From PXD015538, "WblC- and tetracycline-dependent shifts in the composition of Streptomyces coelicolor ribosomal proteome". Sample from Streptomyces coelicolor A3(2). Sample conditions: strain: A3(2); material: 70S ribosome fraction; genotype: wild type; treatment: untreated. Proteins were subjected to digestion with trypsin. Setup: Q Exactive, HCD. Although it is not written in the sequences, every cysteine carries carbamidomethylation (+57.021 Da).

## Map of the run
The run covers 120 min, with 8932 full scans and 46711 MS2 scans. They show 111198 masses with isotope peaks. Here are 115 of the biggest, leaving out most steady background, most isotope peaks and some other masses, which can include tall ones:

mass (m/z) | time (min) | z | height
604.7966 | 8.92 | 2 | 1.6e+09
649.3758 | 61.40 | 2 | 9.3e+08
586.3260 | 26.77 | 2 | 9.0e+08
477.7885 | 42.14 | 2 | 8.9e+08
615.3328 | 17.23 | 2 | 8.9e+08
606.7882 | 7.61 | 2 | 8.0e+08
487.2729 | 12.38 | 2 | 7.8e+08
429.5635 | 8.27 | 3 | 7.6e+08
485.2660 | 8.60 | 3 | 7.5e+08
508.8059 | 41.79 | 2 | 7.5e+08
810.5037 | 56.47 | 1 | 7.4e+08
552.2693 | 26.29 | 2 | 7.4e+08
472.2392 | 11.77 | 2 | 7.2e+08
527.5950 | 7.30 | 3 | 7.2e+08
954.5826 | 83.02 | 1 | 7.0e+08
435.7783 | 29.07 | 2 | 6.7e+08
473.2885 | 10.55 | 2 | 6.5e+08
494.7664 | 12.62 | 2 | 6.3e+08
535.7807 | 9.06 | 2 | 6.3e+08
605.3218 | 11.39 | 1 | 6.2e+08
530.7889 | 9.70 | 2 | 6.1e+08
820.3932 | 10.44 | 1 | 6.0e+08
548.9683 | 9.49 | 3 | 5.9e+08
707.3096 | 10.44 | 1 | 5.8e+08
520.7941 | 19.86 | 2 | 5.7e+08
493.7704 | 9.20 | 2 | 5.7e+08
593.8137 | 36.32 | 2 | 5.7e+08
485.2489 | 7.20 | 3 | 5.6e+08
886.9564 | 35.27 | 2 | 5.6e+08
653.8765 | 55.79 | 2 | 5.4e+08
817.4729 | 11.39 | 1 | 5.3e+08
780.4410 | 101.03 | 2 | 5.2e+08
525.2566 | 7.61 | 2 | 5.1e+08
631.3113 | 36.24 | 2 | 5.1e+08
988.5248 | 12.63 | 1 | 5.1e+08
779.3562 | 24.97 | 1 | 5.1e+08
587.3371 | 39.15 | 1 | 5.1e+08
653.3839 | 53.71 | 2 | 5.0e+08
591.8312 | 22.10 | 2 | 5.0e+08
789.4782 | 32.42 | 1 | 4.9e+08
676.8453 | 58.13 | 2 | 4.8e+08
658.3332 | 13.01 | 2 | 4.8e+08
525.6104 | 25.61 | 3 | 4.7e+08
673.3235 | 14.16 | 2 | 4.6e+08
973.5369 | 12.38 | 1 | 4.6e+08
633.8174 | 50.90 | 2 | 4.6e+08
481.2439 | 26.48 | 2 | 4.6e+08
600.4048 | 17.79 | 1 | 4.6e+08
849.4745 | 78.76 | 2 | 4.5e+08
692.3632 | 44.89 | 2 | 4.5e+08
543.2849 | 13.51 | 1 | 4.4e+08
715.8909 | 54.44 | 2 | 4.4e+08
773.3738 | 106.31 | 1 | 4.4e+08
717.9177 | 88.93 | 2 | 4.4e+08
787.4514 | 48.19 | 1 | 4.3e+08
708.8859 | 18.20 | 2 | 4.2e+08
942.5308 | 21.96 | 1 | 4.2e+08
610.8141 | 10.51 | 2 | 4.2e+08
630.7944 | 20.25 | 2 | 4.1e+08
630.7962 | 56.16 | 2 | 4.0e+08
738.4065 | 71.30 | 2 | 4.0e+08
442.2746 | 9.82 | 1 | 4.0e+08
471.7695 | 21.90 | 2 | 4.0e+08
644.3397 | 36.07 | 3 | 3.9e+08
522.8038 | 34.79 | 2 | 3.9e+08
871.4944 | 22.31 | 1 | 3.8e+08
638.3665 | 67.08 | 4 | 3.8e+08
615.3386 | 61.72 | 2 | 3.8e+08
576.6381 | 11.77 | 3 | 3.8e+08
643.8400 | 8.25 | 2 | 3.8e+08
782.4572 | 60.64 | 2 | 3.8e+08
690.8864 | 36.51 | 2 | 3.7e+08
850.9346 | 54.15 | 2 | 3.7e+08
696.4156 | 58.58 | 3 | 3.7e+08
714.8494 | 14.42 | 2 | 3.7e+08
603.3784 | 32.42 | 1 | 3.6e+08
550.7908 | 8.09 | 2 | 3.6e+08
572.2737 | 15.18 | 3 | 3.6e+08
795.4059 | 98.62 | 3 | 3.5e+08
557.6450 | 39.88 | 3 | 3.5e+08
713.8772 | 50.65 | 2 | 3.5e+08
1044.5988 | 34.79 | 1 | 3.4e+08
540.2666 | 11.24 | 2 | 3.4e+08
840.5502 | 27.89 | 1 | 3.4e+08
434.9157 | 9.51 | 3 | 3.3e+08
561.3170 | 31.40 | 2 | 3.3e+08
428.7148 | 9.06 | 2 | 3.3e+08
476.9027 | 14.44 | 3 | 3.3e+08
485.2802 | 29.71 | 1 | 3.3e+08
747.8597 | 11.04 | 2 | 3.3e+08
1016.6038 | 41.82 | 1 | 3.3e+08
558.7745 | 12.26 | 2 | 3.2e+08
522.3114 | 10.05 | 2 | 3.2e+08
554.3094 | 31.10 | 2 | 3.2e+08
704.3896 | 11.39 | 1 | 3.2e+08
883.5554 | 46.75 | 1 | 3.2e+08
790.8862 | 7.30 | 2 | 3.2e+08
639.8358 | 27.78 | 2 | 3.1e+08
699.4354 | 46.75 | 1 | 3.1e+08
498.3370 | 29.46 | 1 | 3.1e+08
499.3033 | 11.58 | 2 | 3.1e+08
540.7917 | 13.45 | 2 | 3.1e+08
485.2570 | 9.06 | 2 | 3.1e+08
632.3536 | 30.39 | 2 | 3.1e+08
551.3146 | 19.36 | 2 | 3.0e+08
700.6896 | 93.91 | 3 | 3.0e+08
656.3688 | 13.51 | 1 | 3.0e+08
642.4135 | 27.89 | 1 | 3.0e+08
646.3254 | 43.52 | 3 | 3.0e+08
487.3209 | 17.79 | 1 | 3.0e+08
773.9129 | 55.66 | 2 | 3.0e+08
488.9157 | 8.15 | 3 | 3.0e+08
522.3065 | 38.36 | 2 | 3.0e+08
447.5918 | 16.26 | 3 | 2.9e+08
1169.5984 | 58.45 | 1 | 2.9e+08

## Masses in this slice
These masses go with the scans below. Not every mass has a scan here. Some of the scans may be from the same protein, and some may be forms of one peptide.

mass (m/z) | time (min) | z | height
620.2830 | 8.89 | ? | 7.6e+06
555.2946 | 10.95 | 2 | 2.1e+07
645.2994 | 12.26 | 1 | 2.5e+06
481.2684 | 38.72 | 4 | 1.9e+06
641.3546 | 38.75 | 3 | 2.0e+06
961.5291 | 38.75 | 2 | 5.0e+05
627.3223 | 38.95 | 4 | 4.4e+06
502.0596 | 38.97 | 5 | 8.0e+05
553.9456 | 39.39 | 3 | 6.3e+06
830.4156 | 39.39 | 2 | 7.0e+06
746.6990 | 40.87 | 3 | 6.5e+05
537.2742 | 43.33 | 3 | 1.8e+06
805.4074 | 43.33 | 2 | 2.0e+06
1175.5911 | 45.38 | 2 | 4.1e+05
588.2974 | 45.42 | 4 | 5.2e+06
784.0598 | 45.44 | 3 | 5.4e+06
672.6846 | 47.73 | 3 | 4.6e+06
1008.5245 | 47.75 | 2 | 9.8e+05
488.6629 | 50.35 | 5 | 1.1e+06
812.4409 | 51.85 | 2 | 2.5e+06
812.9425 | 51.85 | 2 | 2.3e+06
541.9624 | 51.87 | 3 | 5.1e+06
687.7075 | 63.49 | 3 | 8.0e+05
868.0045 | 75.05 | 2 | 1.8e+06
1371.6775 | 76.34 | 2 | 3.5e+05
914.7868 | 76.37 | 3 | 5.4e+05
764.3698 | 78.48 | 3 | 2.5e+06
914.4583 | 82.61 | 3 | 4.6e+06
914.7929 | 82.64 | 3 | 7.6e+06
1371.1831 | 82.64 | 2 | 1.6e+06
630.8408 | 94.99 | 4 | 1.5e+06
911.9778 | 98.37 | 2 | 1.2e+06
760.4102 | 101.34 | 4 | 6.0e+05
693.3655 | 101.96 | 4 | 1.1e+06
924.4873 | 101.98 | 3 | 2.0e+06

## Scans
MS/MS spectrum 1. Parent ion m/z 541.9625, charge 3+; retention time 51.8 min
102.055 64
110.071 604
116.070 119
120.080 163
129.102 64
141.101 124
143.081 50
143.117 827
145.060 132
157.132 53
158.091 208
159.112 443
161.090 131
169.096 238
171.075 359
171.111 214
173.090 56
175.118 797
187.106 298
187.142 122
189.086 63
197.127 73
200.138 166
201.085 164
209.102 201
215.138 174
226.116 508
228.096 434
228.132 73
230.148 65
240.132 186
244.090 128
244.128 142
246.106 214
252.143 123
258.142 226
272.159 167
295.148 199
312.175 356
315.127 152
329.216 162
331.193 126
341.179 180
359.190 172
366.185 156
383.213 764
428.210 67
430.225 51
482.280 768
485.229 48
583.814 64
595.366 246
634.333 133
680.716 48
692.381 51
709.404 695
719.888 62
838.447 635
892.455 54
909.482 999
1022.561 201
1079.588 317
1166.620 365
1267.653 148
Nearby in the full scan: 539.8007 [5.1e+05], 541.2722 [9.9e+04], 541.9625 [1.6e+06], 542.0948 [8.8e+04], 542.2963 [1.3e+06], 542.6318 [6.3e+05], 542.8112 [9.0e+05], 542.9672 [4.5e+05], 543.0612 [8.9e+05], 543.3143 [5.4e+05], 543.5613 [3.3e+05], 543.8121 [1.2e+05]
Peak identities: Imm-E = 102.06 | Imm-H = 110.07 | internal GI-28 = 143.12 | internal SG = 145.06 | y1-17 = 158.09 | a2 = 159.11 | internal TS-28 = 161.09 | b2-18 = 169.10 | internal TS-18 = 171.08 | internal GI = 171.11 | internal AE-28 = 173.09 | y1 = 175.12 | b2 = 187.11 | internal IT-28 = 187.14 | internal TS = 189.09 | internal IT-18 = 197.13 | internal NI-28 = 200.14 | internal AE = 201.09 | internal AH = 209.10 | internal IT = 215.14 | b3-18 = 226.12 | internal TSG-18 = 228.10 | internal NI = 228.13 | internal SGI-18 = 240.13 | internal EN = 244.09 | b3 = 244.13 | internal TSG = 246.11 | internal SGI = 258.14 | internal GIT = 272.16 | y2-17 = 295.15 | y2 = 312.18 | internal AEN = 315.13 | internal SGIT = 359.19 | y3-17 = 366.19 | y3 = 383.21 | internal LAEN = 428.21 | y4 = 482.28 | y11(2+) = 583.81 | y5 = 595.37 | y12(2+) = 634.33 | y6-17 = 692.38 | y6 = 709.40 | y7 = 838.45 | y8-17 = 892.46 | y8 = 909.48 | y9 = 1022.56 | y10 = 1079.59 | y11 = 1166.62
Best match: VSGITSGLAENIVAHR
Confidence: very strong
Lower-ranked matches: none
Protein: Transcriptional accessory protein (SCO6743, Q9X7P9)

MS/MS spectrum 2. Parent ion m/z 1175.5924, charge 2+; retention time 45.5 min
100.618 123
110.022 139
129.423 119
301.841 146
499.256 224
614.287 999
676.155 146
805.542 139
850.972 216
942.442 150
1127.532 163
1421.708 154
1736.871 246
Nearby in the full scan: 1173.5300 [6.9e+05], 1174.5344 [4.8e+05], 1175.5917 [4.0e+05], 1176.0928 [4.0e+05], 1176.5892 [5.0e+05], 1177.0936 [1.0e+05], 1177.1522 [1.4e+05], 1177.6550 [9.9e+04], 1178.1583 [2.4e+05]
Peak identities: b5 = 499.26 | b6 = 614.29 | y16 = 1736.87
Best match: IRGGDDPLDASSVHPEAYPVVR
Confidence: weak
Lower-ranked matches: none
Protein: Transcriptional accessory protein (SCO6743, Q9X7P9), if the peptide is right

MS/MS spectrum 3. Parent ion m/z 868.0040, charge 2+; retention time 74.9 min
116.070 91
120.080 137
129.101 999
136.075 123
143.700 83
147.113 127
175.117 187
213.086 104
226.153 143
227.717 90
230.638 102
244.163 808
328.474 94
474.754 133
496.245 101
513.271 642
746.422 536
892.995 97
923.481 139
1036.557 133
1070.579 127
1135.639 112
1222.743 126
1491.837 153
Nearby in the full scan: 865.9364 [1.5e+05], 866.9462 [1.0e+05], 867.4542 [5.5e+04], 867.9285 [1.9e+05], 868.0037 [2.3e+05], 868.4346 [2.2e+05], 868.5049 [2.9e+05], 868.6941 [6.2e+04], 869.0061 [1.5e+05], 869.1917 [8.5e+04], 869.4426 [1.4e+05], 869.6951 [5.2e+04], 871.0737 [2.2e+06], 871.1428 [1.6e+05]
Peak identities: y1-18 = 129.10 | y1 = 147.11 | internal DP = 213.09 | y2-18 = 226.15 | y2 = 244.16 | b4-17 = 496.25 | b4 = 513.27 | b13(2+) = 746.42 | b8 = 923.48 | b9 = 1036.56 | b10 = 1135.64 | y11 = 1222.74 | b13 = 1491.84
Best match: RLQDPLAELVKIDPK
Confidence: strong
Lower-ranked matches: none
Protein: Transcriptional accessory protein (SCO6743, Q9X7P9)

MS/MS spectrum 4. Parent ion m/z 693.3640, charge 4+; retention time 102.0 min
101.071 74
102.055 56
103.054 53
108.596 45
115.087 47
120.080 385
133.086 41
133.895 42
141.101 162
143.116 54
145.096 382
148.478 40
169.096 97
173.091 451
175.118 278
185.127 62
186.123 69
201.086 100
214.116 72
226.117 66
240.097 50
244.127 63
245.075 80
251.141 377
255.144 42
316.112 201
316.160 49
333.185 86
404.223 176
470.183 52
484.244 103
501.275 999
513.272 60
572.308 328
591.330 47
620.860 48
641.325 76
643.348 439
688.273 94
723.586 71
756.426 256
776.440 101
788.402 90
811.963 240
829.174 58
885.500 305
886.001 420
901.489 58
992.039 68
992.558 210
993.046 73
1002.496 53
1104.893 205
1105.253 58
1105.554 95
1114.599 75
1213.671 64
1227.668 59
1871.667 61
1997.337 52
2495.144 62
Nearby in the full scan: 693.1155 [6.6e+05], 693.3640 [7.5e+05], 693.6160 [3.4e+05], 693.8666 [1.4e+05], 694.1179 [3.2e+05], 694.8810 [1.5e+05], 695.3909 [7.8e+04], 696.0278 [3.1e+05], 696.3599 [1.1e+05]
Peak identities: Imm-E = 102.06 | Imm-F = 120.08 | internal AP-28 = 141.10 | a2 = 145.10 | internal AP = 169.10 | b2 = 173.09 | y1 = 175.12 | internal LA = 185.13 | internal VN-28 = 186.12 | internal AE = 201.09 | internal VN = 214.12 | b3-18 = 226.12 | b3 = 244.13 | internal ED = 245.08 | y5(2+) = 251.14 | internal AED = 316.11 | y3-17 = 316.16 | y3 = 333.19 | y4 = 404.22 | b5-18 = 470.18 | y5-17 = 484.24 | y5 = 501.28 | y6 = 572.31 | y7 = 643.35 | b7 = 688.27 | y8 = 756.43 | y15(2+) = 776.44 | y16(2+) = 811.96 | y17(2+) = 885.50 | y17(2+) 13C = 886.00
Best match: TAAEDEAVNVFAANLRDLLLAAPAGTR with an M+1 precursor
Confidence: moderate
Lower-ranked matches: TAAEDEAVN[Deamidated]VFAANLRDLLLAAPAGTR (very weak)
The extra dalton could be deamidation or an isotope peak.
Protein: Transcriptional accessory protein (SCO6743, Q9X7P9)

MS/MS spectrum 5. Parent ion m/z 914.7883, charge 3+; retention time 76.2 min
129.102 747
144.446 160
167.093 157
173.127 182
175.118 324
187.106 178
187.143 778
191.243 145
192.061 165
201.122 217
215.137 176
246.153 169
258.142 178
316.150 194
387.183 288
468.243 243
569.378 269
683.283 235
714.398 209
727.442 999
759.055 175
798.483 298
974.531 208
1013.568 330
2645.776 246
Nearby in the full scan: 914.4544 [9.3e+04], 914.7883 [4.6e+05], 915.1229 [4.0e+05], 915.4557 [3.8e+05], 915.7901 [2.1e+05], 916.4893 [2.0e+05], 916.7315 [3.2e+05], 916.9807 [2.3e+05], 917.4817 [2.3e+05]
Peak identities: a2 = 173.13 | y1 = 175.12 | b2 = 201.12 | y2 = 246.15 | b3 = 316.15 | b4 = 387.18 | b5-18 = 468.24 | y5 = 569.38 | y7 = 727.44 | y8 = 798.48 | y10 = 1013.57
Best match: SLDAVVEDCVN[Deamidated]GVGVDVNTASAPLLAR
Confidence: strong
Lower-ranked matches: none
Protein: Transcriptional accessory protein (SCO6743, Q9X7P9)

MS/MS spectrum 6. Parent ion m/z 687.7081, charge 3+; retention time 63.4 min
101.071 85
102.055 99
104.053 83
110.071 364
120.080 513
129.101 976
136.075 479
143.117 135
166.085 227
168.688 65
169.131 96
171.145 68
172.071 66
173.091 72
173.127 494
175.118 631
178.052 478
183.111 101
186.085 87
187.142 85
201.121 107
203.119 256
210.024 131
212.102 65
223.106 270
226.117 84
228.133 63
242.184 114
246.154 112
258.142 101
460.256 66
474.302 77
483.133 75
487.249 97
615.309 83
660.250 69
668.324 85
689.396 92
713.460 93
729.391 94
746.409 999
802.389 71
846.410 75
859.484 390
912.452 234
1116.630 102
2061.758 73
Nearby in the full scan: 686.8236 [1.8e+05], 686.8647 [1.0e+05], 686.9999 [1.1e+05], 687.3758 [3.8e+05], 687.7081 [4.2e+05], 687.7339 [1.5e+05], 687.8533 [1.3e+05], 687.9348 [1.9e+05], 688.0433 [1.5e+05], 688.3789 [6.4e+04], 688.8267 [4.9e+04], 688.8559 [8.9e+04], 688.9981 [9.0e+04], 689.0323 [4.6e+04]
Peak identities: Imm-Q = 101.07 | Imm-E = 102.06 | Imm-M = 104.05 | y1 = 175.12 | a2 = 203.12 | internal SGL = 258.14 | b4 = 460.26 | y4 = 474.30 | y6 = 689.40 | y7-17 = 729.39 | y7 = 746.41 | y8 = 859.48 | y11 = 1116.63
Best match: MVKTAGQEVSGLIGNTSVLR with an M+1 precursor
Confidence: strong
Lower-ranked matches: none
Protein: Transcriptional accessory protein (SCO6743, Q9X7P9)

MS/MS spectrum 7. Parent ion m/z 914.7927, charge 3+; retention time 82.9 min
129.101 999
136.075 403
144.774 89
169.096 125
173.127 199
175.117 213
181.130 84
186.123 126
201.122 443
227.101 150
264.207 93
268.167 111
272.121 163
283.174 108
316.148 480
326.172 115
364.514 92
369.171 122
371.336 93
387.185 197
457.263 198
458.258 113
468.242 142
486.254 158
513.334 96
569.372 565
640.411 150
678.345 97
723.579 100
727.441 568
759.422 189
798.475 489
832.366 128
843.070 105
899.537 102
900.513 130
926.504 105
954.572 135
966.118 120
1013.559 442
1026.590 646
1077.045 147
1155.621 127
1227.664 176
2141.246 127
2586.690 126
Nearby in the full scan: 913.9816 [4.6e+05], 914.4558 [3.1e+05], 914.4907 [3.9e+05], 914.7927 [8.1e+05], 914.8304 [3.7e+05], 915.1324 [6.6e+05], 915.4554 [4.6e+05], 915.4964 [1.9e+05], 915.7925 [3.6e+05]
Peak identities: internal AP = 169.10 | a2 = 173.13 | y1 = 175.12 | b2 = 201.12 | internal GVD = 272.12 | b3 = 316.15 | b4-18 = 369.17 | b4 = 387.19 | a5 = 458.26 | b5-18 = 468.24 | b5 = 486.25 | y5 = 569.37 | y6 = 640.41 | y7 = 727.44 | y8 = 798.48 | y9 = 899.54 | y10 = 1013.56 | y12 = 1227.66
Best match: SLDAVVEDCVNGVGVDVNTASAPLLAR with an M+1 precursor
Confidence: moderate
Lower-ranked matches: SLDAVVEDCVN[Deamidated]GVGVDVNTASAPLLAR (very weak)
The extra dalton could be deamidation or an isotope peak.
Protein: Transcriptional accessory protein (SCO6743, Q9X7P9)

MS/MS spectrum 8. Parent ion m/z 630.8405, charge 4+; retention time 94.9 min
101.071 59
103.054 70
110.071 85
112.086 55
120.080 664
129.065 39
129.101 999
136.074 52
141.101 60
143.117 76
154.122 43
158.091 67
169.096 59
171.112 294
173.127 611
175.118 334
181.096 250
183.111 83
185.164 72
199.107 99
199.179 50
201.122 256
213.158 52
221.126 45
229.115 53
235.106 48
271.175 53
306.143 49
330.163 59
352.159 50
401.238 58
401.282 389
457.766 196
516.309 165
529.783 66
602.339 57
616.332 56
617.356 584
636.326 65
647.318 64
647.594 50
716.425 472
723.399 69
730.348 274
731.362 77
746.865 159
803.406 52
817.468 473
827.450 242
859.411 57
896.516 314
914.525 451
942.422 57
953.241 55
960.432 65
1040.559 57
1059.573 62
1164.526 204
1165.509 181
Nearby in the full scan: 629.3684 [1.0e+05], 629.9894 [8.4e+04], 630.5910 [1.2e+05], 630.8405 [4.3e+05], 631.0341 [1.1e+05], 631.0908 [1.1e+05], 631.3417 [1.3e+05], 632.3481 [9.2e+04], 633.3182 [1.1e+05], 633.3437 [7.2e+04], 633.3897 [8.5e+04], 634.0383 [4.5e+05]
Peak identities: Imm-R-17 = 112.09 | Imm-F = 120.08 | internal GL-28 = 143.12 | y1-17 = 158.09 | internal GL = 171.11 | a2 = 173.13 | y1 = 175.12 | internal PT-18 = 181.10 | b2-18 = 183.11 | internal PT = 199.11 | b2 = 201.12 | internal DI = 229.12 | y2-17 = 271.18 | internal TFG = 306.14 | internal TDI = 330.16 | y3 = 401.28 | y8(2+) = 457.77 | y4 = 516.31 | b9(2+) = 529.78 | y5 = 617.36 | y6 = 716.43 | internal PDRFVD = 730.35 | b13(2+) = 746.87 | b14(2+) = 803.41 | y7 = 817.47 | y8-18 = 896.52 | y8 = 914.53 | b9-18 = 1040.56
Best match: SLKPDRFVDETFGLPTVTDILR with an M+1 precursor
Confidence: strong
Lower-ranked matches: none
Protein: Transcriptional accessory protein (SCO6743, Q9X7P9)

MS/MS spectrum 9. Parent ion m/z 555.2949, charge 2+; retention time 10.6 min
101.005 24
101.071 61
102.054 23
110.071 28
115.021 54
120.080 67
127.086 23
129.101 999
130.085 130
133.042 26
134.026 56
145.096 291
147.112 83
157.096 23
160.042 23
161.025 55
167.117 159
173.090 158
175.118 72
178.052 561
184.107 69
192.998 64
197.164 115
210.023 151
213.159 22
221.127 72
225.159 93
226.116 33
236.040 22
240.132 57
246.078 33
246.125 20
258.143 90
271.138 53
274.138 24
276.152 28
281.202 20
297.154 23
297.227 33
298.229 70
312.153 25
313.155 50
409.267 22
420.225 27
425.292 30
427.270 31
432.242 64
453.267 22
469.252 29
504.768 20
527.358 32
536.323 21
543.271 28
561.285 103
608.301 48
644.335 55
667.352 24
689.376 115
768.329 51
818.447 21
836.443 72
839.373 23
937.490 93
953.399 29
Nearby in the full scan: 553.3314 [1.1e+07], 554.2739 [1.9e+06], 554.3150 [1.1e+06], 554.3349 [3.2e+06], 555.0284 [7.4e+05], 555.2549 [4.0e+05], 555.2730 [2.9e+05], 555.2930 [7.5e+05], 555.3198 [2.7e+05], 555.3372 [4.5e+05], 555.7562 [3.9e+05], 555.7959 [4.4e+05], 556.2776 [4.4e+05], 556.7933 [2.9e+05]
Peak identities: Imm-E = 102.05 | Imm-F = 120.08 | y1-18 = 129.10 | y1-17 = 130.09 | a2 = 145.10 | y1 = 147.11 | b2 = 173.09 | y2-18 = 258.14 | b3 = 274.14 | y2 = 276.15 | y4 = 432.24 | y8(2+) = 469.25 | y9(2+) = 504.77 | y5-18 = 543.27 | y5 = 561.29 | y6 = 689.38 | y7 = 836.44 | y8 = 937.49
Best match: TATFKEGVEK
Confidence: very strong
Lower-ranked matches: none
Protein: Transcriptional accessory protein (SCO6743, Q9X7P9)

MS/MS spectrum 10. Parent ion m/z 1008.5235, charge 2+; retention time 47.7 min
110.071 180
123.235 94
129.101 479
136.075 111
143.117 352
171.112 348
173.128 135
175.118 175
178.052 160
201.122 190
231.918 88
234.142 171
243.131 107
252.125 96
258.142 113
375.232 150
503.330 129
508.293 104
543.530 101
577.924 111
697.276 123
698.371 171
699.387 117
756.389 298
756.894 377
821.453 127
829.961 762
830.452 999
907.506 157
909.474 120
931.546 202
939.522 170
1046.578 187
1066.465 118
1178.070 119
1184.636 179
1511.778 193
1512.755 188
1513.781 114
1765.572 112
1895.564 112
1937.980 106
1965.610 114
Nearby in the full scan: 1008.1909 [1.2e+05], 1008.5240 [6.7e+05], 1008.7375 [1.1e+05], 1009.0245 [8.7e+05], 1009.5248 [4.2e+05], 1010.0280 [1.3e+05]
Peak identities: Imm-H = 110.07 | Imm-Y = 136.08 | a2 = 173.13 | y1 = 175.12 | b2 = 201.12 | b3 = 258.14 | y3 = 375.23 | y4 = 503.33 | y8 = 931.55 | y9 = 1046.58
Best match: SIGVGQYQHDLSEVKLSR
Confidence: strong
Lower-ranked matches: none
Protein: Transcriptional accessory protein (SCO6743, Q9X7P9)

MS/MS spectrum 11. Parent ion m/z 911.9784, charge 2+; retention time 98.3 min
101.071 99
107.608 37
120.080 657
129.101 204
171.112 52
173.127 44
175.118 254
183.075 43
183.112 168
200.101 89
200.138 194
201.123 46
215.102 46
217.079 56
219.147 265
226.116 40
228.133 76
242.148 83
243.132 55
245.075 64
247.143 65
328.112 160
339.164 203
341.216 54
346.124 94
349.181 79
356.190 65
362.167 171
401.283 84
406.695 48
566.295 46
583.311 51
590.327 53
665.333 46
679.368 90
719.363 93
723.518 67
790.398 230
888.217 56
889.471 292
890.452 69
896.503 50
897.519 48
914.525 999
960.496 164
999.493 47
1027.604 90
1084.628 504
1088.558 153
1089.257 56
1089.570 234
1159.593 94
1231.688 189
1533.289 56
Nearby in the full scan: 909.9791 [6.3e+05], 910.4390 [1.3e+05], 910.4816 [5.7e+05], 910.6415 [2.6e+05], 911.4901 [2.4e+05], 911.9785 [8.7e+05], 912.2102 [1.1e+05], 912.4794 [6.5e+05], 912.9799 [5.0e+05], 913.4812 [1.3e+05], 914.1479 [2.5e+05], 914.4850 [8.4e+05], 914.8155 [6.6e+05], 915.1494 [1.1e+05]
Peak identities: Imm-F = 120.08 | internal GL = 171.11 | internal TV-28 = 173.13 | y1 = 175.12 | internal TV-18 = 183.11 | internal TV = 201.12 | internal VD = 215.10 | internal TD = 217.08 | a2 = 219.15 | internal DE = 245.08 | b2 = 247.14 | internal DET-18 = 328.11 | internal DET = 346.12 | b3 = 362.17 | y3 = 401.28 | y8-18 = 896.50 | y8 = 914.53 | y9 = 1027.60 | y10 = 1084.63 | y11 = 1231.69
Best match: FVDETFGLPTVTDILR
Confidence: very strong
Lower-ranked matches: none
Protein: Transcriptional accessory protein (SCO6743, Q9X7P9)

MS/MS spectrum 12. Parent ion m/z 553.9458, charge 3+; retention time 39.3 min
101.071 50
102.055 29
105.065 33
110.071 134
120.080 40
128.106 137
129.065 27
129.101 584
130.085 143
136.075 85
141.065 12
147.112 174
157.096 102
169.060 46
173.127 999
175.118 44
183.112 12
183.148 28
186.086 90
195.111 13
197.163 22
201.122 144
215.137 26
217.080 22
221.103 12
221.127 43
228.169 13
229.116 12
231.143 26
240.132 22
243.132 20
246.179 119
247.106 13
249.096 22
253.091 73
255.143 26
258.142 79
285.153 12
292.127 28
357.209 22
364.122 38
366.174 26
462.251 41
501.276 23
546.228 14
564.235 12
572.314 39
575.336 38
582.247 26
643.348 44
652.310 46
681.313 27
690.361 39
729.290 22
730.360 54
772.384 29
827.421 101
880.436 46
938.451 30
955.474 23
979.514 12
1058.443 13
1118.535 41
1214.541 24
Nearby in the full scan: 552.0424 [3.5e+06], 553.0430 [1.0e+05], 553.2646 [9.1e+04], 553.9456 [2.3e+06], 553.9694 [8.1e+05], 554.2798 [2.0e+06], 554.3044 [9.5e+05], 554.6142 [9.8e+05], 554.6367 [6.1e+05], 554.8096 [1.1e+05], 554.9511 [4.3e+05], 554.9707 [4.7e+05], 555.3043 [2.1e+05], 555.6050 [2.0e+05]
Relative to scan 10, the neutral mass is about 356.22 Da lighter. The peaks in common include scan 10's b2 and b3. Moved by the same mass: scan 10's y4 to 147.11 (y1 here), y8 to 575.34 (y5 here), y9 to 690.36 (y6 here).
Peak identities: Imm-Q = 101.07 | Imm-E = 102.06 | Imm-H = 110.07 | y1-18 = 129.10 | y1-17 = 130.09 | Imm-Y = 136.08 | y1 = 147.11 | internal GV = 157.10 | a2 = 173.13 | b2-18 = 183.11 | internal GQ = 186.09 | b2 = 201.12 | internal SE = 217.08 | y2-18 = 228.17 | internal DL = 229.12 | b3-18 = 240.13 | y2 = 246.18 | internal HD = 253.09 | b3 = 258.14 | internal VGQ = 285.15 | internal QY = 292.13 | b4 = 357.21 | internal HDL = 366.17 | y4 = 462.25 | y5 = 575.34 | y11(2+) = 652.31 | y6 = 690.36 | y13(2+) = 730.36 | y7 = 827.42 | y8-17 = 938.45 | y8 = 955.47 | y9 = 1118.54
Best match: SIGVGQYQHDLSEVK
Confidence: very strong
Lower-ranked matches: none
Protein: Transcriptional accessory protein (SCO6743, Q9X7P9)
Probably co-isolated: KLEFKELEAAQTPR [z=3] - y1 = 175.12 | y4 = 501.28 | y5 = 572.31 | y6 = 643.35 | y7 = 772.38

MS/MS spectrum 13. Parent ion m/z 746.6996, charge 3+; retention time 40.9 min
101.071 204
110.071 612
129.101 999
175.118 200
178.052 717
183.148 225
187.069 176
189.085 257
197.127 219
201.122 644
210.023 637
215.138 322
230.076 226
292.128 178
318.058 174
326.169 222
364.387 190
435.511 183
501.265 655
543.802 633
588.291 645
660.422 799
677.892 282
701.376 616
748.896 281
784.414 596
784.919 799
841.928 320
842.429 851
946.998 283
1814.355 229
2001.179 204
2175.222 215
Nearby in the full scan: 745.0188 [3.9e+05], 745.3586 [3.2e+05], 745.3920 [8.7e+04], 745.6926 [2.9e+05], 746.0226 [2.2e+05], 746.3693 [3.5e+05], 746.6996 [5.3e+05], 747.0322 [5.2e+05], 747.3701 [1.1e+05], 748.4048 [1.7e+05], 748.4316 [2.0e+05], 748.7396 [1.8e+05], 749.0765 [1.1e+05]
Peak identities: Imm-H = 110.07 | y1 = 175.12 | b3 = 230.08 | internal DPL = 326.17 | y9(2+) = 543.80 | y13(2+) = 748.90 | y14(2+) = 784.41 | y14(2+) 13C = 784.92 | y15(2+) = 841.93 | y15(2+) 13C = 842.43 | y17(2+) = 947.00
Best match: GGDDPLDASSVHPEAYPVVRR with an M+1 precursor
Confidence: strong
Lower-ranked matches: none
Protein: Transcriptional accessory protein (SCO6743, Q9X7P9)

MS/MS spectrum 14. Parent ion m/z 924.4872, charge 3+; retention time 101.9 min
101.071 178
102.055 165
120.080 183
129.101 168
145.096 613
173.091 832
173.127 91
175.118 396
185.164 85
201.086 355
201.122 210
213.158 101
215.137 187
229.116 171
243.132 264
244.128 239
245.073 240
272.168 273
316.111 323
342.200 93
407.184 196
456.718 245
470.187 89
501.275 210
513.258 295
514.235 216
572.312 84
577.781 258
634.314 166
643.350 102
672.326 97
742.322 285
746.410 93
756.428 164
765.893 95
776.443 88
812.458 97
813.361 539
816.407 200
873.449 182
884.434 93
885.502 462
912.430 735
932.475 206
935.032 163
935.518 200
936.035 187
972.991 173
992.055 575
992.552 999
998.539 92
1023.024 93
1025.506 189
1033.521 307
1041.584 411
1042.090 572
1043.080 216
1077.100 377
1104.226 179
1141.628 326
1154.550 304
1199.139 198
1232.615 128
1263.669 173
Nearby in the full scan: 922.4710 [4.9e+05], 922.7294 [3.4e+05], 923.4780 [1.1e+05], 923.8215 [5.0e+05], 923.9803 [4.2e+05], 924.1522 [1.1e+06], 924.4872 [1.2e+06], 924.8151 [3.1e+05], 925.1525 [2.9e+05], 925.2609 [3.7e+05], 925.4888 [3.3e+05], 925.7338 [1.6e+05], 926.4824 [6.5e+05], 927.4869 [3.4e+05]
Peak identities: Imm-E = 102.06 | Imm-F = 120.08 | a2 = 145.10 | b2 = 173.09 | y1 = 175.12 | b3 = 244.13 | internal AED = 316.11 | internal DLL = 342.20 | b5-18 = 470.19 | y5 = 501.28 | y6 = 572.31 | y7 = 643.35 | y8 = 756.43 | y15(2+) = 776.44 | y17(2+) = 885.50 | y18(2+) = 935.03 | y19(2+) = 992.06 | y19(2+) 13C = 992.55 | y20(2+) = 1041.58 | y20(2+) 13C = 1042.09 | y21(2+) = 1077.10 | y22(2+) = 1141.63 | y23(2+) = 1199.14 | y24(2+) = 1263.67
Best match: TAAEDEAVNVFAANLRDLLLAAPAGTR with an M+2 precursor
Confidence: very strong
Lower-ranked matches: none
Protein: Transcriptional accessory protein (SCO6743, Q9X7P9)

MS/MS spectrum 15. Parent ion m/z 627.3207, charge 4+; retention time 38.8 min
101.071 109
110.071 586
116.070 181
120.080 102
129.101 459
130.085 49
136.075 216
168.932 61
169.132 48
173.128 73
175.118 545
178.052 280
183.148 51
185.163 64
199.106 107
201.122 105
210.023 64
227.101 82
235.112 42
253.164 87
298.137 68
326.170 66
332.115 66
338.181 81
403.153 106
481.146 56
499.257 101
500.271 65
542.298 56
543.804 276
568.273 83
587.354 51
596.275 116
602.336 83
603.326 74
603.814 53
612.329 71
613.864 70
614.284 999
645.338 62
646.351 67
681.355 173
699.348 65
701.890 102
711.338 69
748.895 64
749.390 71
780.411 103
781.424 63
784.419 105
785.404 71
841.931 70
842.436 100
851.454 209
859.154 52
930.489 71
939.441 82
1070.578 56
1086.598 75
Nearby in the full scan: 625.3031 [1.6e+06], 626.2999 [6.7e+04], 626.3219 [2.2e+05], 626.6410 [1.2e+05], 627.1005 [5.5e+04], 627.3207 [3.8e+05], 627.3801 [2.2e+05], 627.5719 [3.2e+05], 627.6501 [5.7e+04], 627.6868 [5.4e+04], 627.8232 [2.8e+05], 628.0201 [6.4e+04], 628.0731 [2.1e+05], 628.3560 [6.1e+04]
Peak identities: Imm-H = 110.07 | Imm-Y = 136.08 | y1 = 175.12 | internal PE-28 = 199.11 | internal PE = 227.10 | b2-17 = 253.16 | internal PEA = 298.14 | internal DPL = 326.17 | b5 = 499.26 | y9(2+) = 543.80 | b6-18 = 596.28 | y10-18(2+) = 603.33 | y10-17(2+) = 603.81 | y10(2+) = 612.33 | b6 = 614.28 | b7 = 711.34 | y13(2+) = 748.90 | y13(2+) 13C = 749.39 | y14(2+) = 784.42 | y15(2+) = 841.93 | y15(2+) 13C = 842.44 | b9 = 939.44 | y9 = 1086.60
Best match: IRGGDDPLDASSVHPEAYPVVRR
Confidence: strong
Lower-ranked matches: none
Protein: Transcriptional accessory protein (SCO6743, Q9X7P9)

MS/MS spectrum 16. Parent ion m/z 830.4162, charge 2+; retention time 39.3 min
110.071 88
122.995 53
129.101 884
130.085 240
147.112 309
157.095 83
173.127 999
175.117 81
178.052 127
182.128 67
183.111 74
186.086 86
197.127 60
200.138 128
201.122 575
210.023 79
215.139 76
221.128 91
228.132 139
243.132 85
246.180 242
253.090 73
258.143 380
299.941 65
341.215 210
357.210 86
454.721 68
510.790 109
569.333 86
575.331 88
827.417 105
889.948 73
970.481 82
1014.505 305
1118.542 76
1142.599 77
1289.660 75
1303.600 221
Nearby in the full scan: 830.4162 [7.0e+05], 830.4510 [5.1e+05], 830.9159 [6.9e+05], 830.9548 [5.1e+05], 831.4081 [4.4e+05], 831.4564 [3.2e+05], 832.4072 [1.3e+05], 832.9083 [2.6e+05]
Same neutral mass as scan 12, in a different charge state and at about the same time. Shared peaks include that scan's b2, b3, b4, y1, y2, y5, y7 and y9.
Peak identities: Imm-H = 110.07 | y1-18 = 129.10 | y1-17 = 130.09 | y1 = 147.11 | internal GV = 157.10 | a2 = 173.13 | b2-18 = 183.11 | internal GQ = 186.09 | b2 = 201.12 | y2 = 246.18 | internal HD = 253.09 | b3 = 258.14 | b4 = 357.21 | y5 = 575.33 | y7 = 827.42 | y9 = 1118.54
Best match: SIGVGQYQHDLSEVK
Confidence: very strong
Lower-ranked matches: none
Protein: Transcriptional accessory protein (SCO6743, Q9X7P9)

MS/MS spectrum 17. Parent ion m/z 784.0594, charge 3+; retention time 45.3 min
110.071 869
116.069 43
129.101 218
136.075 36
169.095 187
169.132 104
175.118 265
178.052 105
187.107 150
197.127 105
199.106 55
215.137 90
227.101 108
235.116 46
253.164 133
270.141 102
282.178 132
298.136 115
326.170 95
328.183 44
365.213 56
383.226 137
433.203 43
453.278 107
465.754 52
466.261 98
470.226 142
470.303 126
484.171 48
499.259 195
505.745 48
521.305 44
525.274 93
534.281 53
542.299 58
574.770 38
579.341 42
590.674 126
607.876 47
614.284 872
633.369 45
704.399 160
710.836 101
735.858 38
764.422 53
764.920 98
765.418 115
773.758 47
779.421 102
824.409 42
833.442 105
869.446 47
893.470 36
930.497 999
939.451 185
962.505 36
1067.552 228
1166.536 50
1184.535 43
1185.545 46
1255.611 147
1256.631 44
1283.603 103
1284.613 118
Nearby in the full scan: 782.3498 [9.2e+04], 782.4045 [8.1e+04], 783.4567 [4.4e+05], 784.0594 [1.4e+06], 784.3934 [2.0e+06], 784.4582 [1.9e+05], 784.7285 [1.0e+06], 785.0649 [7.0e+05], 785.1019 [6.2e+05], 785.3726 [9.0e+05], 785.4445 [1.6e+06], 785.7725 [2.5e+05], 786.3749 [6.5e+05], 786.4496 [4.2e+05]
Compared with scan 15, the neutral mass is about 156.10 Da lighter. Shared peaks include that scan's b5, b6, b9 and y1. Moved by the same mass, divided by the ion's charge: scan 15's y9 to 930.50 (y8 here), y9(2+) to 465.75 (y8(2+) here), y10(2+) to 534.28 (y9(2+) here).
Peak identities: Imm-H = 110.07 | Imm-Y = 136.08 | internal SV-18 = 169.10 | internal PV-28 = 169.13 | y1 = 175.12 | internal SV = 187.11 | internal PV = 197.13 | internal PE-28 = 199.11 | internal PE = 227.10 | internal HP = 235.12 | b2-17 = 253.16 | internal PEA = 298.14 | internal DPL = 326.17 | y4-17 = 453.28 | y8(2+) = 465.75 | b9(2+) = 470.23 | y4 = 470.30 | b5 = 499.26 | b10(2+) = 505.75 | y9-18(2+) = 525.27 | y9(2+) = 534.28 | b6 = 614.28 | y5 = 633.37 | y6 = 704.40 | b14(2+) = 710.84 | b8 = 824.41 | y7 = 833.44 | y8 = 930.50 | b9 = 939.45 | y9 = 1067.55 | b12-18 = 1166.54 | b12 = 1184.54 | b12 13C = 1185.55 | a13 = 1255.61 | b13 = 1283.60 | b13 13C = 1284.61
Best match: IRGGDDPLDASSVHPEAYPVVR
Confidence: very strong
Lower-ranked matches: none
Protein: Transcriptional accessory protein (SCO6743, Q9X7P9)

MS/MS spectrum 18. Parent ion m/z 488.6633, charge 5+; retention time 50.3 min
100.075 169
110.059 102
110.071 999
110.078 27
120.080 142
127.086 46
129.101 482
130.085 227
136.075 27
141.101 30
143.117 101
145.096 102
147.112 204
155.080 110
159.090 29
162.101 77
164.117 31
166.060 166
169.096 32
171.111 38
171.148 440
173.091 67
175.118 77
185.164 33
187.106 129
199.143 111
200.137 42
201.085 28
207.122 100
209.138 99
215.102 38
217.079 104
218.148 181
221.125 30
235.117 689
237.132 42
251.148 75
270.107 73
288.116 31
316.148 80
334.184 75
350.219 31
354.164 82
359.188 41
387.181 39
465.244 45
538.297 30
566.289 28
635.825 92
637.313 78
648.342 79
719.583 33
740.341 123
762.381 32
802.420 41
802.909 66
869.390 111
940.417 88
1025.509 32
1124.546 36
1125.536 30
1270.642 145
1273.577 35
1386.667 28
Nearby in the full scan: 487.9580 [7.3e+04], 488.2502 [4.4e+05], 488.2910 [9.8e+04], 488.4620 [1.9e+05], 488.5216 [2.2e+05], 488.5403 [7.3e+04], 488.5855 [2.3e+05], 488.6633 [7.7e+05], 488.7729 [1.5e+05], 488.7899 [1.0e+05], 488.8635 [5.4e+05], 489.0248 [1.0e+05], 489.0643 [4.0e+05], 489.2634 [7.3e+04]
Peak identities: Imm-H = 110.07 | y1-18 = 129.10 | y1-17 = 130.09 | y1 = 147.11 | Imm-W = 159.09 | a2 = 171.15 | b2 = 199.14 | y2-18 = 200.14 | y2 = 218.15 | internal ATD-18 = 270.11 | internal ATD = 288.12 | internal TDV = 316.15 | internal PHV = 334.18 | internal VATD = 387.18 | internal DVIH = 465.24 | y11(2+) = 635.83 | internal PANRWD = 740.34 | y14(2+) = 802.42 | y11 = 1270.64
Best match: VVATDVIHPHVPANRWDEAIAK with an M+1 precursor
Confidence: weak
Lower-ranked matches: none
Protein: Transcriptional accessory protein (SCO6743, Q9X7P9), if the peptide is right

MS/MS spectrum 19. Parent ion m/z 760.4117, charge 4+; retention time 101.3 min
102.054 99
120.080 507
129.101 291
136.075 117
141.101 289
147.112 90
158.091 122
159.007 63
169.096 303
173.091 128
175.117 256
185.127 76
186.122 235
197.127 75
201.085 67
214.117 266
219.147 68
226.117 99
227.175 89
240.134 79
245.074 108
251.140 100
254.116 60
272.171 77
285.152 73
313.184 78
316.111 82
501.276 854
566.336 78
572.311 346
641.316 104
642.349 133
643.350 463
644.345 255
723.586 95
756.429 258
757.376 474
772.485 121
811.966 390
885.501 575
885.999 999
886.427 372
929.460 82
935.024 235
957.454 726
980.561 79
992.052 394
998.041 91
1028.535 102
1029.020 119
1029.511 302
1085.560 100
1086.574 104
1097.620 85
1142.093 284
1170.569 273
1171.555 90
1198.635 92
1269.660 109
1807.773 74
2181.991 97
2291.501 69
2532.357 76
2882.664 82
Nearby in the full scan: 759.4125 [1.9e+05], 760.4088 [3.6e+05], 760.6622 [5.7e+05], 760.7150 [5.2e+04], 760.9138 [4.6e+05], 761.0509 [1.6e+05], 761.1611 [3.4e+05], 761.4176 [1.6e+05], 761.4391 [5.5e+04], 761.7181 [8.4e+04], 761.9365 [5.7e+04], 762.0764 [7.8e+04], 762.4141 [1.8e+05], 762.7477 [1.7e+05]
Peak identities: Imm-E = 102.05 | Imm-F = 120.08 | internal AP-28 = 141.10 | y1-17 = 158.09 | internal AP = 169.10 | internal TA = 173.09 | y1 = 175.12 | internal LA = 185.13 | b3(2+) = 186.12 | internal AE = 201.09 | internal VN = 214.12 | internal PAG = 226.12 | internal LL = 227.18 | internal AAP = 240.13 | internal ED = 245.07 | y5(2+) = 251.14 | internal AVN = 285.15 | internal VNV = 313.18 | internal AED = 316.11 | y5 = 501.28 | y6 = 572.31 | b6 = 642.35 | y7 = 643.35 | y8 = 756.43 | b7 = 757.38 | y16(2+) = 811.97 | y17(2+) = 885.50 | y17(2+) 13C = 886.00 | b8 = 886.43 | a9 = 929.46 | y18(2+) = 935.02 | b9 = 957.45 | y19(2+) = 992.05 | b19(2+) = 1029.02 | b20(2+) = 1085.56 | y11 = 1097.62 | b21(2+) = 1142.09 | b11 = 1170.57 | b22(2+) = 1198.64 | b12 = 1269.66
Best match: LRTAAEDEAVNVFAANLRDLLLAAPAGTR
Confidence: very strong
Lower-ranked matches: none
Protein: Transcriptional accessory protein (SCO6743, Q9X7P9)

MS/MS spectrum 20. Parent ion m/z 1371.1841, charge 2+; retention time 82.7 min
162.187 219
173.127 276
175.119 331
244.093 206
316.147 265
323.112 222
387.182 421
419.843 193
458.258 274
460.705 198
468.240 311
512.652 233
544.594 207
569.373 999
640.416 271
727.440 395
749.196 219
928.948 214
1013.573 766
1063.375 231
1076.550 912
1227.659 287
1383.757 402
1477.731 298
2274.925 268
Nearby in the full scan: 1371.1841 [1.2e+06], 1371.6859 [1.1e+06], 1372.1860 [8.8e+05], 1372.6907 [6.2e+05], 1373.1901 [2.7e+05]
Compared with scan 5, this peptide measures about 0.99 Da lighter. Recurring here: scan 5's b3, b4, y1, y5, y7 and y10.
Peak identities: a2 = 173.13 | y1 = 175.12 | b3 = 316.15 | b4 = 387.18 | b5-18 = 468.24 | y5 = 569.37 | y6 = 640.42 | y7 = 727.44 | y10 = 1013.57 | y12 = 1227.66 | y14 = 1383.76
Best match: SLDAVVEDCVNGVGVDVNTASAPLLAR
Confidence: strong
Lower-ranked matches: none
Protein: Transcriptional accessory protein (SCO6743, Q9X7P9)

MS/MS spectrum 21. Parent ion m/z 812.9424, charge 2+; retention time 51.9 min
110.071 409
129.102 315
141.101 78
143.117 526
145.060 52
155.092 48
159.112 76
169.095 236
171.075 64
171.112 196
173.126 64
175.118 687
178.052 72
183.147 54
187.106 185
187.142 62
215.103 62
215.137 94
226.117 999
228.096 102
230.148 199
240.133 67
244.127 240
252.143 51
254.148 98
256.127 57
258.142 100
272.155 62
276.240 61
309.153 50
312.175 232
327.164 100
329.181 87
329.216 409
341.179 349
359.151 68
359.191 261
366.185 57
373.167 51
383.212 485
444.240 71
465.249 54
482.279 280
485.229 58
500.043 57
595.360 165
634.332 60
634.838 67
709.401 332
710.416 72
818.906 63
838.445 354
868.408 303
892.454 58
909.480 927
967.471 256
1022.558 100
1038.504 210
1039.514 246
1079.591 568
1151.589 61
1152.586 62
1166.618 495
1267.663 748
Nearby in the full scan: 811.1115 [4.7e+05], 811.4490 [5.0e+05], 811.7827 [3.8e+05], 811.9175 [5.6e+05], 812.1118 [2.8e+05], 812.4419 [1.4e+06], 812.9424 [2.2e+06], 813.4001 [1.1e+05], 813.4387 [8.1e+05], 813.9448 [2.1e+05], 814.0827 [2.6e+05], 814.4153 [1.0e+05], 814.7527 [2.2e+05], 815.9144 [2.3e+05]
Peak identities: Imm-H = 110.07 | internal GI-28 = 143.12 | internal SG = 145.06 | a2 = 159.11 | b2-18 = 169.10 | internal GI = 171.11 | y1 = 175.12 | b2 = 187.11 | internal IT-28 = 187.14 | internal IT = 215.14 | b3-18 = 226.12 | internal SGI-18 = 240.13 | b3 = 244.13 | internal SGI = 258.14 | y2 = 312.18 | internal SGLA = 329.18 | internal SGIT = 359.19 | y3-17 = 366.19 | y3 = 383.21 | y4-17 = 465.25 | y4 = 482.28 | y5 = 595.36 | y12(2+) = 634.33 | y12(2+) 13C = 634.84 | y6 = 709.40 | y7 = 838.45 | y8-17 = 892.45 | y8 = 909.48 | y9 = 1022.56 | y10 = 1079.59 | y11 = 1166.62 | y12 = 1267.66
Best match: VSGITSGLAENIVAHR with an M+1 precursor
Confidence: very strong
Lower-ranked matches: none
Protein: Transcriptional accessory protein (SCO6743, Q9X7P9)

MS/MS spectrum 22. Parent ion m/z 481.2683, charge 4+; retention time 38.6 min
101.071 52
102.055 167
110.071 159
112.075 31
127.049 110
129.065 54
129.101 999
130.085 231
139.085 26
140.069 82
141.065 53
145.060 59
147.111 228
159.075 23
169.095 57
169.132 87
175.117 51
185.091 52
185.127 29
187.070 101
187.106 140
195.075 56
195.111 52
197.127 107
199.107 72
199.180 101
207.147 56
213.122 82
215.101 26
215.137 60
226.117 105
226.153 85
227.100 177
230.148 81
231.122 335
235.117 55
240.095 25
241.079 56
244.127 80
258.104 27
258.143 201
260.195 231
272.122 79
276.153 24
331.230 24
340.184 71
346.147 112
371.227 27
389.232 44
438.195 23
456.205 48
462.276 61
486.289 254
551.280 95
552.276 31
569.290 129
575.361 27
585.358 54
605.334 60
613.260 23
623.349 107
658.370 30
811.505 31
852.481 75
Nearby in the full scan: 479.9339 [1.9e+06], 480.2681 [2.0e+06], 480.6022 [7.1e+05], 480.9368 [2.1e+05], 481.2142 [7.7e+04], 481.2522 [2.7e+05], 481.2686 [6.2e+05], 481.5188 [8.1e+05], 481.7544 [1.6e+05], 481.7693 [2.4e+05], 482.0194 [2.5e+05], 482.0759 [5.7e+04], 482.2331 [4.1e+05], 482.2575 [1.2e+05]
Peak identities: a1 = 102.06 | Imm-H = 110.07 | y1-18 = 129.10 | y1-17 = 130.09 | y1 = 147.11 | internal AGE-18 = 240.10 | internal AGE = 258.10 | y2 = 260.20 | internal PEL = 340.18 | y3-18 = 371.23 | y3 = 389.23 | b4-18 = 456.21 | y4 = 486.29 | b5-18 = 569.29 | y5-18 = 605.33 | y5 = 623.35 | y7 = 852.48
Best match: ETDKLAGELITKHPELK
Confidence: strong
Lower-ranked matches: none
Protein: Transcriptional accessory protein (SCO6743, Q9X7P9)

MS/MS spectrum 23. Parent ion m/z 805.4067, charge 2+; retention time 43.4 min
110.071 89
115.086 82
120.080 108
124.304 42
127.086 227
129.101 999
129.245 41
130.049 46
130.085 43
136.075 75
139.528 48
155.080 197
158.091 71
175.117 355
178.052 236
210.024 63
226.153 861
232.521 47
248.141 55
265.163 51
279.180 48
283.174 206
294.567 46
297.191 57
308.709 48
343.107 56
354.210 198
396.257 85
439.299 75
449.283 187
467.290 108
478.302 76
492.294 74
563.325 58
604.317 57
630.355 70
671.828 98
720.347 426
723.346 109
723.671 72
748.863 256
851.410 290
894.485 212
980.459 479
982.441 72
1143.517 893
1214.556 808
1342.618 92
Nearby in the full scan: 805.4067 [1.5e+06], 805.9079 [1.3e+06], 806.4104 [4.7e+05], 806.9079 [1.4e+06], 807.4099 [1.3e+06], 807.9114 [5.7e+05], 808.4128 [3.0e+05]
Peak identities: Imm-F = 120.08 | internal GP-28 = 127.09 | Imm-Y = 136.08 | internal GP = 155.08 | y1-17 = 158.09 | y1 = 175.12 | internal PK = 226.15 | internal GPK = 283.17 | internal PKA = 297.19 | internal GPKA = 354.21 | b4 = 396.26 | a5 = 439.30 | b5-18 = 449.28 | b5 = 467.29 | y4 = 492.29 | y5 = 563.33 | b6 = 630.36 | y11(2+) = 671.83 | y12(2+) = 720.35 | y6 = 723.35 | y13(2+) = 748.86 | y7 = 851.41 | y8 = 980.46 | y9 = 1143.52 | y10 = 1214.56
Best match: LGPKAYEQCAGFLR
Confidence: very strong
Lower-ranked matches: none
Protein: Transcriptional accessory protein (SCO6743, Q9X7P9)

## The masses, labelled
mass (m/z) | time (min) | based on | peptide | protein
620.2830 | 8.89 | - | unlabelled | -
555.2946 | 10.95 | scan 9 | TATFKEGVEK | Transcriptional accessory protein (Q9X7P9)
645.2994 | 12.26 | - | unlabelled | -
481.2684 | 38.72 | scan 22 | ETDKLAGELITKHPELK | Transcriptional accessory protein (Q9X7P9)
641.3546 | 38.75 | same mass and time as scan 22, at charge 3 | ETDKLAGELITKHPELK | Transcriptional accessory protein (Q9X7P9)
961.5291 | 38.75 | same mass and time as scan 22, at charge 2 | ETDKLAGELITKHPELK | Transcriptional accessory protein (Q9X7P9)
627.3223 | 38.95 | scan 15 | IRGGDDPLDASSVHPEAYPVVRR | Transcriptional accessory protein (Q9X7P9)
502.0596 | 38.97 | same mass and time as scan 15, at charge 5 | IRGGDDPLDASSVHPEAYPVVRR | Transcriptional accessory protein (Q9X7P9)
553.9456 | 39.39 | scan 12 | SIGVGQYQHDLSEVK | Transcriptional accessory protein (Q9X7P9)
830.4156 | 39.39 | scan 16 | SIGVGQYQHDLSEVK | Transcriptional accessory protein (Q9X7P9)
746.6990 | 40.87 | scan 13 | GGDDPLDASSVHPEAYPVVRR with an M+1 precursor | Transcriptional accessory protein (Q9X7P9)
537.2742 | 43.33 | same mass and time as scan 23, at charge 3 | LGPKAYEQCAGFLR | Transcriptional accessory protein (Q9X7P9)
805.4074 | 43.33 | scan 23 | LGPKAYEQCAGFLR | Transcriptional accessory protein (Q9X7P9)
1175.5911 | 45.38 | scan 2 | IRGGDDPLDASSVHPEAYPVVR (uncertain) | Transcriptional accessory protein (Q9X7P9), if the peptide is right
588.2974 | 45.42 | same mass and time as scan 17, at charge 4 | IRGGDDPLDASSVHPEAYPVVR | Transcriptional accessory protein (Q9X7P9)
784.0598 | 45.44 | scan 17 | IRGGDDPLDASSVHPEAYPVVR | Transcriptional accessory protein (Q9X7P9)
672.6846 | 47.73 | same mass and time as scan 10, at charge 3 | SIGVGQYQHDLSEVKLSR | Transcriptional accessory protein (Q9X7P9)
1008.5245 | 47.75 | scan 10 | SIGVGQYQHDLSEVKLSR | Transcriptional accessory protein (Q9X7P9)
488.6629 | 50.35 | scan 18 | VVATDVIHPHVPANRWDEAIAK with an M+1 precursor (uncertain) | Transcriptional accessory protein (Q9X7P9), if the peptide is right
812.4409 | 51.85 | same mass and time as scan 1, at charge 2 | VSGITSGLAENIVAHR | Transcriptional accessory protein (Q9X7P9)
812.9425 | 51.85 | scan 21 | VSGITSGLAENIVAHR with an M+1 precursor | Transcriptional accessory protein (Q9X7P9)
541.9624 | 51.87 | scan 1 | VSGITSGLAENIVAHR | Transcriptional accessory protein (Q9X7P9)
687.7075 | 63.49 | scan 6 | MVKTAGQEVSGLIGNTSVLR with an M+1 precursor | Transcriptional accessory protein (Q9X7P9)
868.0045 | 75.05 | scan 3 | RLQDPLAELVKIDPK | Transcriptional accessory protein (Q9X7P9)
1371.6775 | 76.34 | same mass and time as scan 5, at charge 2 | SLDAVVEDCVN[Deamidated]GVGVDVNTASAPLLAR | Transcriptional accessory protein (Q9X7P9)
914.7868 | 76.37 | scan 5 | SLDAVVEDCVN[Deamidated]GVGVDVNTASAPLLAR | Transcriptional accessory protein (Q9X7P9)
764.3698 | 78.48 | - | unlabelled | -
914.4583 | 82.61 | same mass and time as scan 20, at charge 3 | SLDAVVEDCVNGVGVDVNTASAPLLAR | Transcriptional accessory protein (Q9X7P9)
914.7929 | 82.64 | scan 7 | SLDAVVEDCVNGVGVDVNTASAPLLAR with an M+1 precursor (uncertain) | Transcriptional accessory protein (Q9X7P9)
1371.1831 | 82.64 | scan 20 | SLDAVVEDCVNGVGVDVNTASAPLLAR | Transcriptional accessory protein (Q9X7P9)
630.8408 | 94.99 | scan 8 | SLKPDRFVDETFGLPTVTDILR with an M+1 precursor | Transcriptional accessory protein (Q9X7P9)
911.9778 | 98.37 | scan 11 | FVDETFGLPTVTDILR | Transcriptional accessory protein (Q9X7P9)
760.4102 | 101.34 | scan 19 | LRTAAEDEAVNVFAANLRDLLLAAPAGTR | Transcriptional accessory protein (Q9X7P9)
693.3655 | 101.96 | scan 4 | TAAEDEAVNVFAANLRDLLLAAPAGTR with an M+1 precursor (uncertain) | Transcriptional accessory protein (Q9X7P9)
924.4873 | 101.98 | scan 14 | TAAEDEAVNVFAANLRDLLLAAPAGTR with an M+2 precursor | Transcriptional accessory protein (Q9X7P9)

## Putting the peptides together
- Scans 1, 3, 4, 5, 6, 7, 8, 9, 10, 11, 12, 13, 14, 15, 16, 17, 19, 20, 21, 22 and 23: 16 peptides of Transcriptional accessory protein (SCO6743, Q9X7P9). These scans cover residues 299-327, 395-411, 451-526, 544-622 and 637-646 of its 780 residues. Scans 2 and 18 may belong here too.